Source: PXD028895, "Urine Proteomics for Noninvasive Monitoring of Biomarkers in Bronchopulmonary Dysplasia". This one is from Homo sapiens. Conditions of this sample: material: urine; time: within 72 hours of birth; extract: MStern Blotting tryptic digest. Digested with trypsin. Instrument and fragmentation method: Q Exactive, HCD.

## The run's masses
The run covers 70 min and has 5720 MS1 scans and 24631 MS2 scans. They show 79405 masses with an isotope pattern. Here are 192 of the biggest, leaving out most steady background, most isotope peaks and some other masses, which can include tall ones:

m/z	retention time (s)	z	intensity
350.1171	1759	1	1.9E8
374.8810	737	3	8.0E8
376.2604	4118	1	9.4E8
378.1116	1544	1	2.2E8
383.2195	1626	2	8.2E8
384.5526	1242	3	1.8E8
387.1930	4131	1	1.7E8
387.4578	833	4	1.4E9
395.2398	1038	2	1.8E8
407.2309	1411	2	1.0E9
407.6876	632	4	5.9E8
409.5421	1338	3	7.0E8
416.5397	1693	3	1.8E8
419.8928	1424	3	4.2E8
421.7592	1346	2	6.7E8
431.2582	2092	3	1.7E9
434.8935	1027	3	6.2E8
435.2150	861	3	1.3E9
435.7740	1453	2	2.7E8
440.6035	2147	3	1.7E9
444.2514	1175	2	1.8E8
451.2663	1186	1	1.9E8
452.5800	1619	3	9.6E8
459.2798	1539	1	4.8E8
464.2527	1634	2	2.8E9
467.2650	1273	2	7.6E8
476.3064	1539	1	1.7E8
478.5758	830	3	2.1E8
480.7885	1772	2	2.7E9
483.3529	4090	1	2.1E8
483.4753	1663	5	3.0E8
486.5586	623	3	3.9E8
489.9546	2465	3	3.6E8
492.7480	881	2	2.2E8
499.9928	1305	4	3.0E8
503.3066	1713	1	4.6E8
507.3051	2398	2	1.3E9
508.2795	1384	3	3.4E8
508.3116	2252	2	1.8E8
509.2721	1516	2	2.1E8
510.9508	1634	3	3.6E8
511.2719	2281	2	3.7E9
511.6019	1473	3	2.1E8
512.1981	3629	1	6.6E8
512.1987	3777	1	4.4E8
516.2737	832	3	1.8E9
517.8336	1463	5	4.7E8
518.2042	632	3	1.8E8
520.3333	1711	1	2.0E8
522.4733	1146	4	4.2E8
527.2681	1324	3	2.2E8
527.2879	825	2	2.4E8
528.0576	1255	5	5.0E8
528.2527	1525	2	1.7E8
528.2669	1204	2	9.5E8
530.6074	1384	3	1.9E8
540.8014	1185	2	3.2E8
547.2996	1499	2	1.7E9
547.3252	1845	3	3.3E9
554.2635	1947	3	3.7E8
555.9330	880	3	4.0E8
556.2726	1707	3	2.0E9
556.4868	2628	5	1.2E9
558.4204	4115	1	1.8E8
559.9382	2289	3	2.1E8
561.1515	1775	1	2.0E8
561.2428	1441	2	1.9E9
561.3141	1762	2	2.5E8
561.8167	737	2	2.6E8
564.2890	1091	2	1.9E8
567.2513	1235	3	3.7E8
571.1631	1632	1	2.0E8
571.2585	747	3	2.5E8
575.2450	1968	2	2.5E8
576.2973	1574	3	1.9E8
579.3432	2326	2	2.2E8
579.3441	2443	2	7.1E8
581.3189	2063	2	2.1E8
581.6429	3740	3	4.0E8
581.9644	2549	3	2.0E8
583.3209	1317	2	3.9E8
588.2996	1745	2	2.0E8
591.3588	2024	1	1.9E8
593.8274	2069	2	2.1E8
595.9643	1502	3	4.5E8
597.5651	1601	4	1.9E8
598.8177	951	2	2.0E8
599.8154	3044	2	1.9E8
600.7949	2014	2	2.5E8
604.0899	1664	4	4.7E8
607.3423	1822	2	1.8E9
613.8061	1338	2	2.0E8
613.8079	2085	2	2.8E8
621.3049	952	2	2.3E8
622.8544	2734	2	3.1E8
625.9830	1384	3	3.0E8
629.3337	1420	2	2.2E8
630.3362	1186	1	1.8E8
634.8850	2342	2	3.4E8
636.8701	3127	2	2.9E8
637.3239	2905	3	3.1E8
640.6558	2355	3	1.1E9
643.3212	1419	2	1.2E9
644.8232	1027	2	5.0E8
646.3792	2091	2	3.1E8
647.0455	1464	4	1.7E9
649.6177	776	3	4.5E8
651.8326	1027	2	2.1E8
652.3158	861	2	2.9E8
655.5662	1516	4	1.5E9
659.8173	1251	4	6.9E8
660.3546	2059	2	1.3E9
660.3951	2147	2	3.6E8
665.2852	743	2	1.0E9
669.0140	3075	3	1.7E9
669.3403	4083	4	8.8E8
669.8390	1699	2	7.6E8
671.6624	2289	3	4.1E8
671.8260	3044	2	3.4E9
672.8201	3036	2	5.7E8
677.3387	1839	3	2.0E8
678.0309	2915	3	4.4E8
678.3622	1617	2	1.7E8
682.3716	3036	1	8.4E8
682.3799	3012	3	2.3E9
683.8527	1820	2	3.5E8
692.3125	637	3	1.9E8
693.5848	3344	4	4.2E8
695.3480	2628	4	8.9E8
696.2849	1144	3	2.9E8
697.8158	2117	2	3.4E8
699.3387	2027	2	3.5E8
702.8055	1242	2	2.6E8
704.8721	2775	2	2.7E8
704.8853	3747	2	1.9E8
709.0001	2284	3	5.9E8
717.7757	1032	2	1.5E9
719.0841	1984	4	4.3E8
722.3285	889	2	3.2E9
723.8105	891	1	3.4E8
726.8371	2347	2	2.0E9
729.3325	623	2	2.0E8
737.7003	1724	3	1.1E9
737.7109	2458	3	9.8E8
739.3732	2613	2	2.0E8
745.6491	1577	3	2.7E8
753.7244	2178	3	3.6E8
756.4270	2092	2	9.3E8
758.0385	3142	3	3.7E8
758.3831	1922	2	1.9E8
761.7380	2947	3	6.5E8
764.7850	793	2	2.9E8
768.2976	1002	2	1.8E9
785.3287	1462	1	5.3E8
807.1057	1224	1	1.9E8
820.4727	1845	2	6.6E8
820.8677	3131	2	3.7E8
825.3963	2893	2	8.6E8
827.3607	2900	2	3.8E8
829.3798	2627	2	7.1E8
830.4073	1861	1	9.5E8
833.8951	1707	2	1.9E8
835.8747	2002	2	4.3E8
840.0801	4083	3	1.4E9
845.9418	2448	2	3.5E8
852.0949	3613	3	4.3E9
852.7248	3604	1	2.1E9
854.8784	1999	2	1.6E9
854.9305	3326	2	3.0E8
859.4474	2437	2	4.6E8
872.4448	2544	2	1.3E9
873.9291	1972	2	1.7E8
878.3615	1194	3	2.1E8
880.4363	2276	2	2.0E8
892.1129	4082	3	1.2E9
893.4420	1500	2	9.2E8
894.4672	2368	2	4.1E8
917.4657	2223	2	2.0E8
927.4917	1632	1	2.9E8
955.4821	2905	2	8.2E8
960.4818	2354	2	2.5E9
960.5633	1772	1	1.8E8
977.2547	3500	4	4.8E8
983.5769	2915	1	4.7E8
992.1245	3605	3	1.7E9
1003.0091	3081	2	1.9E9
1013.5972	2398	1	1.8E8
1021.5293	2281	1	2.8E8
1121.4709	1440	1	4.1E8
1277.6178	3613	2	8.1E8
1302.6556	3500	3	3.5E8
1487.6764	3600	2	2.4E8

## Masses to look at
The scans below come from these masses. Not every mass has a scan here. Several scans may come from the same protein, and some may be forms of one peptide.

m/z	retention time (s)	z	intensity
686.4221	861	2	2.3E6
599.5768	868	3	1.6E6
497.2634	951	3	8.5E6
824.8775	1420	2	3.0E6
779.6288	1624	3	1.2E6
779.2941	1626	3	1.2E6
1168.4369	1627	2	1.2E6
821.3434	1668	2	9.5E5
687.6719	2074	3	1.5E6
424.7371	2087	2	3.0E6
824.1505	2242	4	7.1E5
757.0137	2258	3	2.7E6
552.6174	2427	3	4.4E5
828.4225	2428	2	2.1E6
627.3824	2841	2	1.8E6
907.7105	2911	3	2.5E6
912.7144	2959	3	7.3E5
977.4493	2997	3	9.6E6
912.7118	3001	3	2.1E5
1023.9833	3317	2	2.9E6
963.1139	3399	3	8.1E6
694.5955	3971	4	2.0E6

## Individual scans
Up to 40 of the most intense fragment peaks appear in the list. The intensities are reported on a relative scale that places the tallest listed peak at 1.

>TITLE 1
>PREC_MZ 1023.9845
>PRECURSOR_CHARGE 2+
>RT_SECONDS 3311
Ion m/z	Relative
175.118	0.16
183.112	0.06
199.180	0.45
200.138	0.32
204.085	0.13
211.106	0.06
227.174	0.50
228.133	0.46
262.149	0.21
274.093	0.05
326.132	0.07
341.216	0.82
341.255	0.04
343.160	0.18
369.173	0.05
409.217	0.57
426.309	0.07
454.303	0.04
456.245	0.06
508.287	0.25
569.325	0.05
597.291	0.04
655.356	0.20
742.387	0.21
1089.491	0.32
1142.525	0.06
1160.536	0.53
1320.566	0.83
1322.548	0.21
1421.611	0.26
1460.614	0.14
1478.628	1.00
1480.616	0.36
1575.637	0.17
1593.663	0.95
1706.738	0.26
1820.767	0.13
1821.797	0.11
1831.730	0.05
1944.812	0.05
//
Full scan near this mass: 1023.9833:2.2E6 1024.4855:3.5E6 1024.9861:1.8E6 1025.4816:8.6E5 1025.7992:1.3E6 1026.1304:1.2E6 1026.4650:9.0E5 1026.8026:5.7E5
What each peak is:
y1+ +R 175.118
y2+ +S 262.149
y3+ +F 409.217
y4+ +V 508.287
y5+ +F 655.356
y6+ +S 742.387
y9+ +D(-18.01)SY 1089.491
y10+ +A 1160.536
y11+ +C(+57.02) 1320.566
y12+ +T 1421.611
y13+ +G 1478.628
y14+ +D 1593.663
y15+ +L 1706.738
y16+ +N 1820.767
b2+ +LL 227.174
b3+ +N 341.216
b4+ +L 454.303
b5+ +D 569.325
b11+ 1142.525
y13-H2O+ 1460.614
y14-H2O+ 1575.637
a2+ 199.180
internal LN-CO 200.138
internal LN 228.133
internal NLD 343.160
internal LNLD 456.245
Peptide matches:
* LLNLDGTC(+57.02)AD(-18.01)SYSFVFSR, probability 80%
* LLNLDGTC(+57.02)ADS(-18.01)YSFVFSR, probability 5%
Positional isomers that this scan does not fully resolve.

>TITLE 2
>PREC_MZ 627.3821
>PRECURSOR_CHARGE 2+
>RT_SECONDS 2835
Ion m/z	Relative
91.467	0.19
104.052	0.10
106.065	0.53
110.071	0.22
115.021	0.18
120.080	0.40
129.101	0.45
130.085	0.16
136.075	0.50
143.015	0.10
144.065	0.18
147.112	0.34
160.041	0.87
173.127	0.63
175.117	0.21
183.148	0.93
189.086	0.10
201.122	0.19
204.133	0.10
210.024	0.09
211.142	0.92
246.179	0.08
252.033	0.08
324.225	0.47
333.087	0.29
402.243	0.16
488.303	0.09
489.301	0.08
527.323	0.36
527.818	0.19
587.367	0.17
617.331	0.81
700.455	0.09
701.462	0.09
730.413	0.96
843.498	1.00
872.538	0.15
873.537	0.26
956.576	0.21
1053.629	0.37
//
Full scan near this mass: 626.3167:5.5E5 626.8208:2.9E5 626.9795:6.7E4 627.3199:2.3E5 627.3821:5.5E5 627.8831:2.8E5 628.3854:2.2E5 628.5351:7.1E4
What each peak is:
y1+ +R 175.117
y4+ +AGV 402.243
y6+ +SQ 617.331
y7+ +L 730.413
y8+ +L 843.498
y9+ +L 956.576
y10+ +P 1053.629
y10++ 527.323
b2+ +SL 201.122
a2+ 173.127
internal LPL 324.225
Peptide matches:
* SLPLLLSQAGVR, probability 99%

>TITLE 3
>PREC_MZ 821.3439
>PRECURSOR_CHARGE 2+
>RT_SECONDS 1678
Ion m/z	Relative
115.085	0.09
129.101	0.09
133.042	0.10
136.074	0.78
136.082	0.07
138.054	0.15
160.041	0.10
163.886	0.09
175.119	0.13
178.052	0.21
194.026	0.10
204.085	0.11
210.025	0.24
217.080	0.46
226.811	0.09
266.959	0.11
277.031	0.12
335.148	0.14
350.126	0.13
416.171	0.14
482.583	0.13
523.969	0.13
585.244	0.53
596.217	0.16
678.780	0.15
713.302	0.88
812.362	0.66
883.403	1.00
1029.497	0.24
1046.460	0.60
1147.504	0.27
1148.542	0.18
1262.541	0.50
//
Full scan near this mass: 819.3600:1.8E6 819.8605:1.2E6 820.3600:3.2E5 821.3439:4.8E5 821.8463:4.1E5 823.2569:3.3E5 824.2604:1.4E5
What each peak is:
y1+ +R 175.119
y2+ +C(+57.02) 335.148
y4+ +YS 585.244
y5+ +Q 713.302
y6+ +V 812.362
y7+ +A 883.403
y8+ +Y 1046.460
y9+ +T 1147.504
y10+ +D 1262.541
b2+ +TD 217.080
b5+ +YDT 596.217
Imm-C(cam) 133.042
Imm-Y 136.074
Peptide matches:
* TDYDTYAVQYSC(+57.02)R, probability 99%

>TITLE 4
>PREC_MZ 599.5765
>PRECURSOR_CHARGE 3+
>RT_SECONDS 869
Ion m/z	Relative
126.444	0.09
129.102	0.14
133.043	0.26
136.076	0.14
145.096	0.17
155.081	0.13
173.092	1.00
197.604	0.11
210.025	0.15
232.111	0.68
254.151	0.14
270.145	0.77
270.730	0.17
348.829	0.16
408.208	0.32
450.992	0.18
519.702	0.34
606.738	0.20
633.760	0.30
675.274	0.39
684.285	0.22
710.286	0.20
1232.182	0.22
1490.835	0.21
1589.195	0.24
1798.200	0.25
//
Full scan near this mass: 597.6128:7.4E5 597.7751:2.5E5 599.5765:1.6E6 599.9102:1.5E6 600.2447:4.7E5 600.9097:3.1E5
What each peak is:
y3+ +PGP 270.145
b2+ +AT 173.092
b9++ 519.702
b11++ +VE 633.760
b12++ +T 684.285
b2-H2O+ 155.081
b3-H2O+ 254.151
b12-H2O++ 675.274
a2+ 145.096
Imm-C(cam) 133.043
Peptide matches:
* ATVC(+57.02)DC(+57.02)HGHVETC(+57.02)PGP, probability 90%

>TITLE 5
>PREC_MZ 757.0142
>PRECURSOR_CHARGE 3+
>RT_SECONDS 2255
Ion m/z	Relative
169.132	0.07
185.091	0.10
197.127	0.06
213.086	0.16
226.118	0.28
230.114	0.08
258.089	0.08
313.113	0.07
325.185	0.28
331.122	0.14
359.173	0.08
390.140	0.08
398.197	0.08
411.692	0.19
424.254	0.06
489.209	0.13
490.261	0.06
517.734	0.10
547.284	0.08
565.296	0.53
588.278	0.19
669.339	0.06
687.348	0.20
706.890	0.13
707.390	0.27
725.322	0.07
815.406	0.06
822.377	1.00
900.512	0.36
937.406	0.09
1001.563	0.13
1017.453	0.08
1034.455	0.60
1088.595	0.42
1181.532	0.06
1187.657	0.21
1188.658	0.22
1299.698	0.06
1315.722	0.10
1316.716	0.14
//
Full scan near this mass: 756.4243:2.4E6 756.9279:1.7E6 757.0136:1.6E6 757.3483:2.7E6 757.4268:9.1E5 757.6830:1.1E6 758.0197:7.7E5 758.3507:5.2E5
What each peak is:
y5+ 565.296
y6+ +C(+57.02) 725.322
y7+ +P 822.377
y7++ 411.692
y8+ +D 937.406
y9+ +P 1034.455
y9++ 517.734
y10+ +F 1181.532
b2+ +TQ 230.114
b3+ +C(+57.02) 390.140
b4+ +V 489.209
b5+ +V 588.278
b6+ +V 687.348
b8+ +AG 815.406
b10+ +SD 1017.453
y5-H2O+ 547.284
b2-NH3+ 213.086
b6-H2O+ 669.339
internal PC(+57.02) 258.089
internal AGSD 331.122
internal C(+57.02)VV 359.173
Peptide matches:
* TQC(+57.02)VVVAGSDAFPDPC(+57.02)PGTYK, probability 99%
Likely also present: VPQVSTPTLVEVSR, charge 2, m/z 756.43; its peaks: b2+ 197.127, b3+ 325.185, b4+ 424.254, y4+ 490.261, y8+ 900.512, y9+ 1001.563, y10+ 1088.595, y11+ 1187.657, y12+ 1315.722

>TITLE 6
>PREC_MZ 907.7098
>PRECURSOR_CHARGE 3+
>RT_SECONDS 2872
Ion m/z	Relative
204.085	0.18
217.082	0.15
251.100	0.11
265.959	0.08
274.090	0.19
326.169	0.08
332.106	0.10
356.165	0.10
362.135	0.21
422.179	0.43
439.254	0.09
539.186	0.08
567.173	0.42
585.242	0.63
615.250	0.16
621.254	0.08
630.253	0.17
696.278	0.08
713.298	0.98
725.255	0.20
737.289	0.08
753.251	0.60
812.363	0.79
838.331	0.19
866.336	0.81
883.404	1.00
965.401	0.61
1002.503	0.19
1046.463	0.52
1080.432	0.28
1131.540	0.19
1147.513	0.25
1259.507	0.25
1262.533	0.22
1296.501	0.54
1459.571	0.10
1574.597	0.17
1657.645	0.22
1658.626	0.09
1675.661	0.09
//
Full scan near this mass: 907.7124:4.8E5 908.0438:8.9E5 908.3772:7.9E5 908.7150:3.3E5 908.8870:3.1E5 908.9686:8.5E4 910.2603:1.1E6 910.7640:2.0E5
Relative to scan 3, this peptide measures about 1079.43 Da heavier. The peaks in common include scan 3's y4+, y5+, y6+, y7+, y8+, y9+ and y10+. Shifted by that mass: that scan's b2+ to 1296.501 (b11+ here), b5+ to 1675.661 (b14+ here).
What each peak is:
y3+ +SC(+57.02)R 422.179
y4+ +Y 585.242
y5+ +Q 713.298
y6+ +V 812.363
y7+ +A 883.404
y8+ +Y 1046.463
y9+ +T 1147.513
y10+ +D 1262.533
b5+ 567.173
b6+ +W 753.251
b7+ +I 866.336
b8+ +V 965.401
b9+ +D 1080.432
b11+ +TD 1296.501
b12+ +Y 1459.571
b13+ +D 1574.597
b14+ +T 1675.661
b14++ 838.331
y5-NH3+ 696.278
b14-H2O+ 1657.645
b14-NH3+ 1658.626
a6+ 725.255
internal DT 217.082
internal YS 251.100
internal DTD 332.106
internal QYSC(+57.02) 539.186
Peptide matches:
* (+27.99)-GNDDHWIVDTDYDTYAVQYSC(+57.02)R, probability 65%

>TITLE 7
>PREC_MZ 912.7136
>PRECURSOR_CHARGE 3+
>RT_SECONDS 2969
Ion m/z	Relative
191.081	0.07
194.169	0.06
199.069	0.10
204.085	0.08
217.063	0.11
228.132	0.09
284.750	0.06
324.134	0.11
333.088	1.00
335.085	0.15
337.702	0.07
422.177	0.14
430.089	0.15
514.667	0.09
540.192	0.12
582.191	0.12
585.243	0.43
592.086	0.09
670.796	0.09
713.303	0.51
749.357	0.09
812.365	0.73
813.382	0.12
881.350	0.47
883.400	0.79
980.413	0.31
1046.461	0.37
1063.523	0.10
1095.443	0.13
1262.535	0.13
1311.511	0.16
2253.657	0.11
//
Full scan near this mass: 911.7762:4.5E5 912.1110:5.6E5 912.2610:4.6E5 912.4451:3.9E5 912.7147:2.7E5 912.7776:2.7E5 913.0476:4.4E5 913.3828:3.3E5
Against scan 3, this peptide measures about 1094.45 Da heavier. Shared peaks include that scan's y4+, y5+, y6+, y7+, y8+ and y10+. Shifted by that mass: that scan's b2+ to 1311.511 (b11+ here).
What each peak is:
y3+ +SC(+57.02)R 422.177
y4+ +Y 585.243
y5+ +Q 713.303
y6+ +V 812.365
y7+ +A 883.400
y8+ +Y 1046.461
y10+ +DT 1262.535
b5+ 582.191
b7+ +WI 881.350
b8+ +V 980.413
b9+ +D 1095.443
b11+ +TD 1311.511
internal VQ 228.132
Peptide matches:
* (+43.01)-GNDDHWIVDTDYDTYAVQYSC(+57.02)R, probability 60%

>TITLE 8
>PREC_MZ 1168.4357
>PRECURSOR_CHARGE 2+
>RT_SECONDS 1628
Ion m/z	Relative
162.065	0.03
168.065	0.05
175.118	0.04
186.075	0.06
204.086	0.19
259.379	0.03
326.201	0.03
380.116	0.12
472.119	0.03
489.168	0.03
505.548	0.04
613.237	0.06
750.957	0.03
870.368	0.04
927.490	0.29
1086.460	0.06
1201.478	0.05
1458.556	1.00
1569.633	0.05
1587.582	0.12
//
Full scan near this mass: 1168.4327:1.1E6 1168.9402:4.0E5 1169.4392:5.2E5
What each peak is:
y1+ +R 175.118
y4+ +YC(+57.02)D 613.237
y7+ +SGL 870.368
y9+ +ES 1086.460
y10+ +D 1201.478
y12+ +PC(+57.02) 1458.556
y13+ +E 1587.582
Peptide matches:
* GESC(+57.02)SDLEPC(+57.02)DESSGLYC(+57.02)DR, probability 90%

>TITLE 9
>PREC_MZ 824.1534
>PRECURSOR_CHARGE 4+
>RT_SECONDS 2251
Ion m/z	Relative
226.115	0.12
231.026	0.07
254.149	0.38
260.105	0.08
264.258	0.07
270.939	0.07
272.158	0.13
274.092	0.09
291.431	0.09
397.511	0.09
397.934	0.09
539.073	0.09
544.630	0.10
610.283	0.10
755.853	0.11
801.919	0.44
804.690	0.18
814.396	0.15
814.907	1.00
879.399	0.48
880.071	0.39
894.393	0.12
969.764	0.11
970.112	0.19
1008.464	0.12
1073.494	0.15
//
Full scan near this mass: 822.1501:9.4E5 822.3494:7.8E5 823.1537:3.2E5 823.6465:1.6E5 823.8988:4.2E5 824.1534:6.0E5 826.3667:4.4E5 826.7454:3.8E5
What each peak is:
y5+ 610.283
y7+ +HF 894.393
y12++ 755.853
y18++ 1073.494
y22+++ 879.399
b3+ +ASL 272.158
b3-H2O+ 254.149
Peptide matches:
* ASLLTGLPQHQNGMYGLHQDVHHFNSFDK as its M+2 isotope, probability 55%

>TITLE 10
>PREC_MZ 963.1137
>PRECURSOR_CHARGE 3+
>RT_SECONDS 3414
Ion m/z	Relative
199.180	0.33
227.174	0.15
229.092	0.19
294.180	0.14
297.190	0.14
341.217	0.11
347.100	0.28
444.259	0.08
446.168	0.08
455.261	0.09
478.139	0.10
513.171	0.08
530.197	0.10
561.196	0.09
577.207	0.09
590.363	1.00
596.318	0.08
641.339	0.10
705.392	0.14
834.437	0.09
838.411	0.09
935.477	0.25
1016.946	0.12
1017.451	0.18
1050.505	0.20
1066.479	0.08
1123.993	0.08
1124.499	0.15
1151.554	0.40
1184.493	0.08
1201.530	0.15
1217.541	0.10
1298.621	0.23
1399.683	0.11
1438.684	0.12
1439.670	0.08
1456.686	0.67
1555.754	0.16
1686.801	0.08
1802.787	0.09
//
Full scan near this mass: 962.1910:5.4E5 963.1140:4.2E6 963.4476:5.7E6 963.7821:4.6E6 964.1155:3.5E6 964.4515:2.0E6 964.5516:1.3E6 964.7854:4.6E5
What each peak is:
y2+ +FK 294.180
y5+ +PAK 590.363
y6+ +D 705.392
y7+ +E 834.437
y8+ +T 935.477
y9+ +D 1050.505
y10+ +T 1151.554
y11+ +F 1298.621
y12+ +T 1399.683
y13+ +G 1456.686
y14+ +V 1555.754
y15+ +M 1686.801
y18++ +C(+57.02)AD 1016.946
y19++ +V 1066.479
y20++ +D 1123.993
b2+ +LL 227.174
b3+ +N 341.217
b4+ +N 455.261
b5+ +W 641.339
b10+ 1201.530
y13-H2O+ 1438.684
y13-NH3+ 1439.670
b7-NH3+ 838.411
b10-NH3+ 1184.493
a2+ 199.180
internal NN 229.092
internal PAK 297.190
internal C(+57.02)AD 347.100
internal PAKF 444.259
internal DVC(+57.02)A 446.168
internal C(+57.02)ADM 478.139
internal NNWD 530.197
y18++ M+1 1017.451
y20++ M+1 1124.499
Peptide matches:
* LLNNWDVC(+57.02)ADMVGTFTDTEDPAKFK, probability 99%

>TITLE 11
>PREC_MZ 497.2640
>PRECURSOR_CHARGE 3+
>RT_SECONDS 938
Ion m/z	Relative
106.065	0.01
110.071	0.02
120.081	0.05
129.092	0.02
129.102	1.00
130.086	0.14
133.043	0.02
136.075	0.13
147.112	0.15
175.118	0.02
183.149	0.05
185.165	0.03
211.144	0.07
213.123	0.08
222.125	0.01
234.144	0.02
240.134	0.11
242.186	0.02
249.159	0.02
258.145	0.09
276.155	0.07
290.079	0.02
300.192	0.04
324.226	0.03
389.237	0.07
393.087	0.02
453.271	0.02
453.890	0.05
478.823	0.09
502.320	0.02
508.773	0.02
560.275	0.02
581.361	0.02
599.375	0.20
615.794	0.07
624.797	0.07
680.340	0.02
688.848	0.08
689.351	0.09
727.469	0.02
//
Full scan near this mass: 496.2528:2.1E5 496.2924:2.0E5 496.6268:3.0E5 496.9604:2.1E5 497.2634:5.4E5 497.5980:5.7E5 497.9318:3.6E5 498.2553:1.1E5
What each peak is: -
Peptide matches: unknown

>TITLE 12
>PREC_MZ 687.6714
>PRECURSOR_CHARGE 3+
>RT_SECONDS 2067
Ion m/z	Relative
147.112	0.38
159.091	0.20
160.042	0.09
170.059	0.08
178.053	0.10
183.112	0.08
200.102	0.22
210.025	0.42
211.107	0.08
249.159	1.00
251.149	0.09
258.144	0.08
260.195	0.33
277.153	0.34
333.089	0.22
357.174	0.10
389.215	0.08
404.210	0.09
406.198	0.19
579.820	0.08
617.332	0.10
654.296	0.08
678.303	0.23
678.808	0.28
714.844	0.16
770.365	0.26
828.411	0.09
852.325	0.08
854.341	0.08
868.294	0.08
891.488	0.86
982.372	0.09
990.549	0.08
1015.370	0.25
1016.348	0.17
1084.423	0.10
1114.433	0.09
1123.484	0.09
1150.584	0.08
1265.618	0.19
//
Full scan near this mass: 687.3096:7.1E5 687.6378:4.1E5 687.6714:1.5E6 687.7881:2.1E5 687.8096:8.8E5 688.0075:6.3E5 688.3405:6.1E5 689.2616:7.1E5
What each peak is:
y1+ +K 147.112
y3+ +EQ 404.210
y7+ 891.488
y8+ +V 990.549
y9+ +C(+57.02) 1150.584
y10+ +D 1265.618
y11++ +Y 714.844
y13++ +VQ 828.411
b2+ +YL 277.153
b3+ +E 406.198
y2-NH3+ 258.144
y6-NH3++ 389.215
y12-NH3++ 770.365
a2+ 249.159
internal EVQ 357.174
Peptide matches:
* YLEVQYDC(+57.02)VPYKVEQK, probability 99%

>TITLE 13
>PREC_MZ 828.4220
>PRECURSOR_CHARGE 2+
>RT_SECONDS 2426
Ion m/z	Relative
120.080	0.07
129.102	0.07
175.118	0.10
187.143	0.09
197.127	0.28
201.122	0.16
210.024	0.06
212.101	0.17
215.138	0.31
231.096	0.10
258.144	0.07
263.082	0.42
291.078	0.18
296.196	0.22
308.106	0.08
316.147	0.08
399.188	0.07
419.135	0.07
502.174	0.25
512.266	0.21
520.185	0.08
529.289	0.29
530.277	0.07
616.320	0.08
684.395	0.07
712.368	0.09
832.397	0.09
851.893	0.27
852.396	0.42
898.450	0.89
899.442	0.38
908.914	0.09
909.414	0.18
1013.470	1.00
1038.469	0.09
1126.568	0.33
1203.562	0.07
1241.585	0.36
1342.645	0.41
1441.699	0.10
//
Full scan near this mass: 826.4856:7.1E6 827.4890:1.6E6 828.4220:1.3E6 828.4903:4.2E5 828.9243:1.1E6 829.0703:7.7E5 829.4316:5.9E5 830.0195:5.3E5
What each peak is:
y1+ +R 175.118
y4+ +PAW 529.289
y5+ +S 616.320
y8+ +APN 898.450
y9+ +D 1013.470
y10+ +L 1126.568
y11+ +D 1241.585
y12+ +T 1342.645
y13+ +V 1441.699
b2+ +LT 215.138
b5+ +VTD 530.277
b2-H2O+ 197.127
b3-H2O+ 296.196
b5-H2O+ 512.266
a2+ 187.143
internal TV 201.122
internal PN 212.101
internal VTD 316.147
Peptide matches:
* LTVTDLDAPNSPAWR, probability 99%

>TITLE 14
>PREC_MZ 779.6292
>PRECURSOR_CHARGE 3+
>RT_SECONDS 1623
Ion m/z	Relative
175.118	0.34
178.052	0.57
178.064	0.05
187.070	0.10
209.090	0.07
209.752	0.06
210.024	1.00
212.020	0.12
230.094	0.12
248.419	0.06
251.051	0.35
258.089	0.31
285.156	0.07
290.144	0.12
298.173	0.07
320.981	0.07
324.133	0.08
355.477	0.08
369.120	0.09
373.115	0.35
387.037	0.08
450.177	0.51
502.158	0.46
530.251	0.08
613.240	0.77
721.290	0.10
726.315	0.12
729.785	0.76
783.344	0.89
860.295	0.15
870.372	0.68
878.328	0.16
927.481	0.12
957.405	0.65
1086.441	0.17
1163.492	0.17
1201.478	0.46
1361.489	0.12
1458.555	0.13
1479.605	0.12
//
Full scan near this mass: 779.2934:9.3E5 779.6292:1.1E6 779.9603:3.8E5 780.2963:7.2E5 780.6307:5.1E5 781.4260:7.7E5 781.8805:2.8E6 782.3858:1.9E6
What each peak is:
y1+ +R 175.118
y2+ +D 290.144
y3+ +C(+57.02) 450.177
y4+ +Y 613.240
y5+ +L 726.315
y6+ +G 783.344
y7+ +S 870.372
y8+ +S 957.405
y9+ +E 1086.441
y10+ +D 1201.478
y11+ +C(+57.02) 1361.489
y12+ +P 1458.555
y12++ 729.785
b2+ +GE 187.070
b8+ 878.328
b8-H2O+ 860.295
internal PC(+57.02)-CO 230.094
internal PC(+57.02) 258.089
internal PC(+57.02)D 373.115
internal EPC(+57.02)D 502.158
Peptide matches:
* GESC(+57.02)SDLEPC(+57.02)DESSGLYC(+57.02)DR as its M+1 isotope, probability 99%

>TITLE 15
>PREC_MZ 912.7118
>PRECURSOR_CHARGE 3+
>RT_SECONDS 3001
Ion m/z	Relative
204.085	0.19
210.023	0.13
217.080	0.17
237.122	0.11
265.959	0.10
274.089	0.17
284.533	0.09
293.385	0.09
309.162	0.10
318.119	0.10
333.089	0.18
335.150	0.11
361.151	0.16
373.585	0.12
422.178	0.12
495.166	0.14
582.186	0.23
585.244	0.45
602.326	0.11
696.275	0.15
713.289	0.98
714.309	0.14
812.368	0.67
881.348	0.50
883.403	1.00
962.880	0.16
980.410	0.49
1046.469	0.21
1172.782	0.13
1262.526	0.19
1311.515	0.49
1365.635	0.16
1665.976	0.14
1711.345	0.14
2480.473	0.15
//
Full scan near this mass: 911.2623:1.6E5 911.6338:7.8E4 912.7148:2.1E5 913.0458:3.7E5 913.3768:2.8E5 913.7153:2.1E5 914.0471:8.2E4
Compared with scan 3, the neutral mass is about 1094.44 Da heavier. Shared peaks include scan 3's y2+, y4+, y6+, y7+, y8+ and y10+. Shifted by that mass: that scan's b2+ to 1311.515 (b11+ here).
What each peak is:
y2+ +C(+57.02)R 335.150
y3+ +S 422.178
y4+ +Y 585.244
y6+ +VQ 812.368
y7+ +A 883.403
y8+ +Y 1046.469
y10+ +DT 1262.526
b5+ 582.186
b7+ +WI 881.348
b8+ +V 980.410
b11+ +DTD 1311.515
b16++ 962.880
y2-NH3+ 318.119
y5-NH3+ 696.275
internal DT 217.080
internal DTDY 495.166
Peptide matches:
* (+43.01)-GNDDHWIVDTDYDTYAVQYSC(+57.02)R, probability 70%

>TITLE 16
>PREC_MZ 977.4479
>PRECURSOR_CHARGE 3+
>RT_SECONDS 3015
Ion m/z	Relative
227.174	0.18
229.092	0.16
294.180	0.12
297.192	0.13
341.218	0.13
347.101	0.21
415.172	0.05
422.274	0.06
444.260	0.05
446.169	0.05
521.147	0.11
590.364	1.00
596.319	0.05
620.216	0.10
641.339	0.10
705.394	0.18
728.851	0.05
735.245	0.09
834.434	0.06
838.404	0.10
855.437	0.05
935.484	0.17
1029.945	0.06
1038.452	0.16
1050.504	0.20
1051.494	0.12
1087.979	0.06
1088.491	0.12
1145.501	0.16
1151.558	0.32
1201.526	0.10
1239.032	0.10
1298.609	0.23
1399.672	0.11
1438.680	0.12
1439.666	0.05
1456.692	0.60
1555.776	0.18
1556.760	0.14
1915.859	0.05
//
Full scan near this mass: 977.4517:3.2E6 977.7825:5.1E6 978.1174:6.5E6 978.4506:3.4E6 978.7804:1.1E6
What each peak is: -
Peptide matches: not identified

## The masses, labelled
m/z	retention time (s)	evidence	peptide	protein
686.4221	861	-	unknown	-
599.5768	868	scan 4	ATVC(+57.02)DC(+57.02)HGHVETC(+57.02)PGP	CDH3
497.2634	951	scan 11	unknown	-
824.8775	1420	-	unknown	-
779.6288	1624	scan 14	GESC(+57.02)SDLEPC(+57.02)DESSGLYC(+57.02)DR as its M+1 isotope	CCN3
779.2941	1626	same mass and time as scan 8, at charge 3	GESC(+57.02)SDLEPC(+57.02)DESSGLYC(+57.02)DR	CCN3
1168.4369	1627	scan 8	GESC(+57.02)SDLEPC(+57.02)DESSGLYC(+57.02)DR	CCN3
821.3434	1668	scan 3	TDYDTYAVQYSC(+57.02)R	RBP4
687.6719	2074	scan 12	YLEVQYDC(+57.02)VPYKVEQK	ADGRL1
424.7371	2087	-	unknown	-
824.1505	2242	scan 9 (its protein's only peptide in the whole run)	ASLLTGLPQHQNGMYGLHQDVHHFNSFDK as its M+2 isotope (uncertain)	SGSH, if the peptide is right (rests on one peptide)
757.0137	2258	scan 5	TQC(+57.02)VVVAGSDAFPDPC(+57.02)PGTYK	ADGRL1
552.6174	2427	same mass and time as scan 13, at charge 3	LTVTDLDAPNSPAWR	CDH3
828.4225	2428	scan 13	LTVTDLDAPNSPAWR	CDH3
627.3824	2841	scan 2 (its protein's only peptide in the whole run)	SLPLLLSQAGVR	SGSH (rests on one peptide)
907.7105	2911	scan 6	(+27.99)-GNDDHWIVDTDYDTYAVQYSC(+57.02)R (uncertain)	RBP4, if the peptide is right
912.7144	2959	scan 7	(+43.01)-GNDDHWIVDTDYDTYAVQYSC(+57.02)R (uncertain)	RBP4, if the peptide is right
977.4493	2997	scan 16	unknown	-
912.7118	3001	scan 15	(+43.01)-GNDDHWIVDTDYDTYAVQYSC(+57.02)R (uncertain)	RBP4, if the peptide is right
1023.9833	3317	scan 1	LLNLDGTC(+57.02)AD(-18.01)SYSFVFSR (site uncertain)	RBP4
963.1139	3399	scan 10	LLNNWDVC(+57.02)ADMVGTFTDTEDPAKFK	RBP4
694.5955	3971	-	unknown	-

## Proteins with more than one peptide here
- Scans 1, 3 and 10: 3 peptides of Retinol-binding protein 4 (RBP4, P02753). These scans cover residues 81-105 and 127-157 of its 201 residues. Scans 6, 7 and 15 may belong here too.
- Scans 4 and 13: 2 peptides of Cadherin-3 (CDH3, P22223). These scans cover residues 349-363 and 635-650 of its 829 residues.
- Scans 5 and 12: 2 peptides of Adhesion G protein-coupled receptor L1 (ADGRL1, O94910). These scans cover residues 100-136 of its 1474 residues.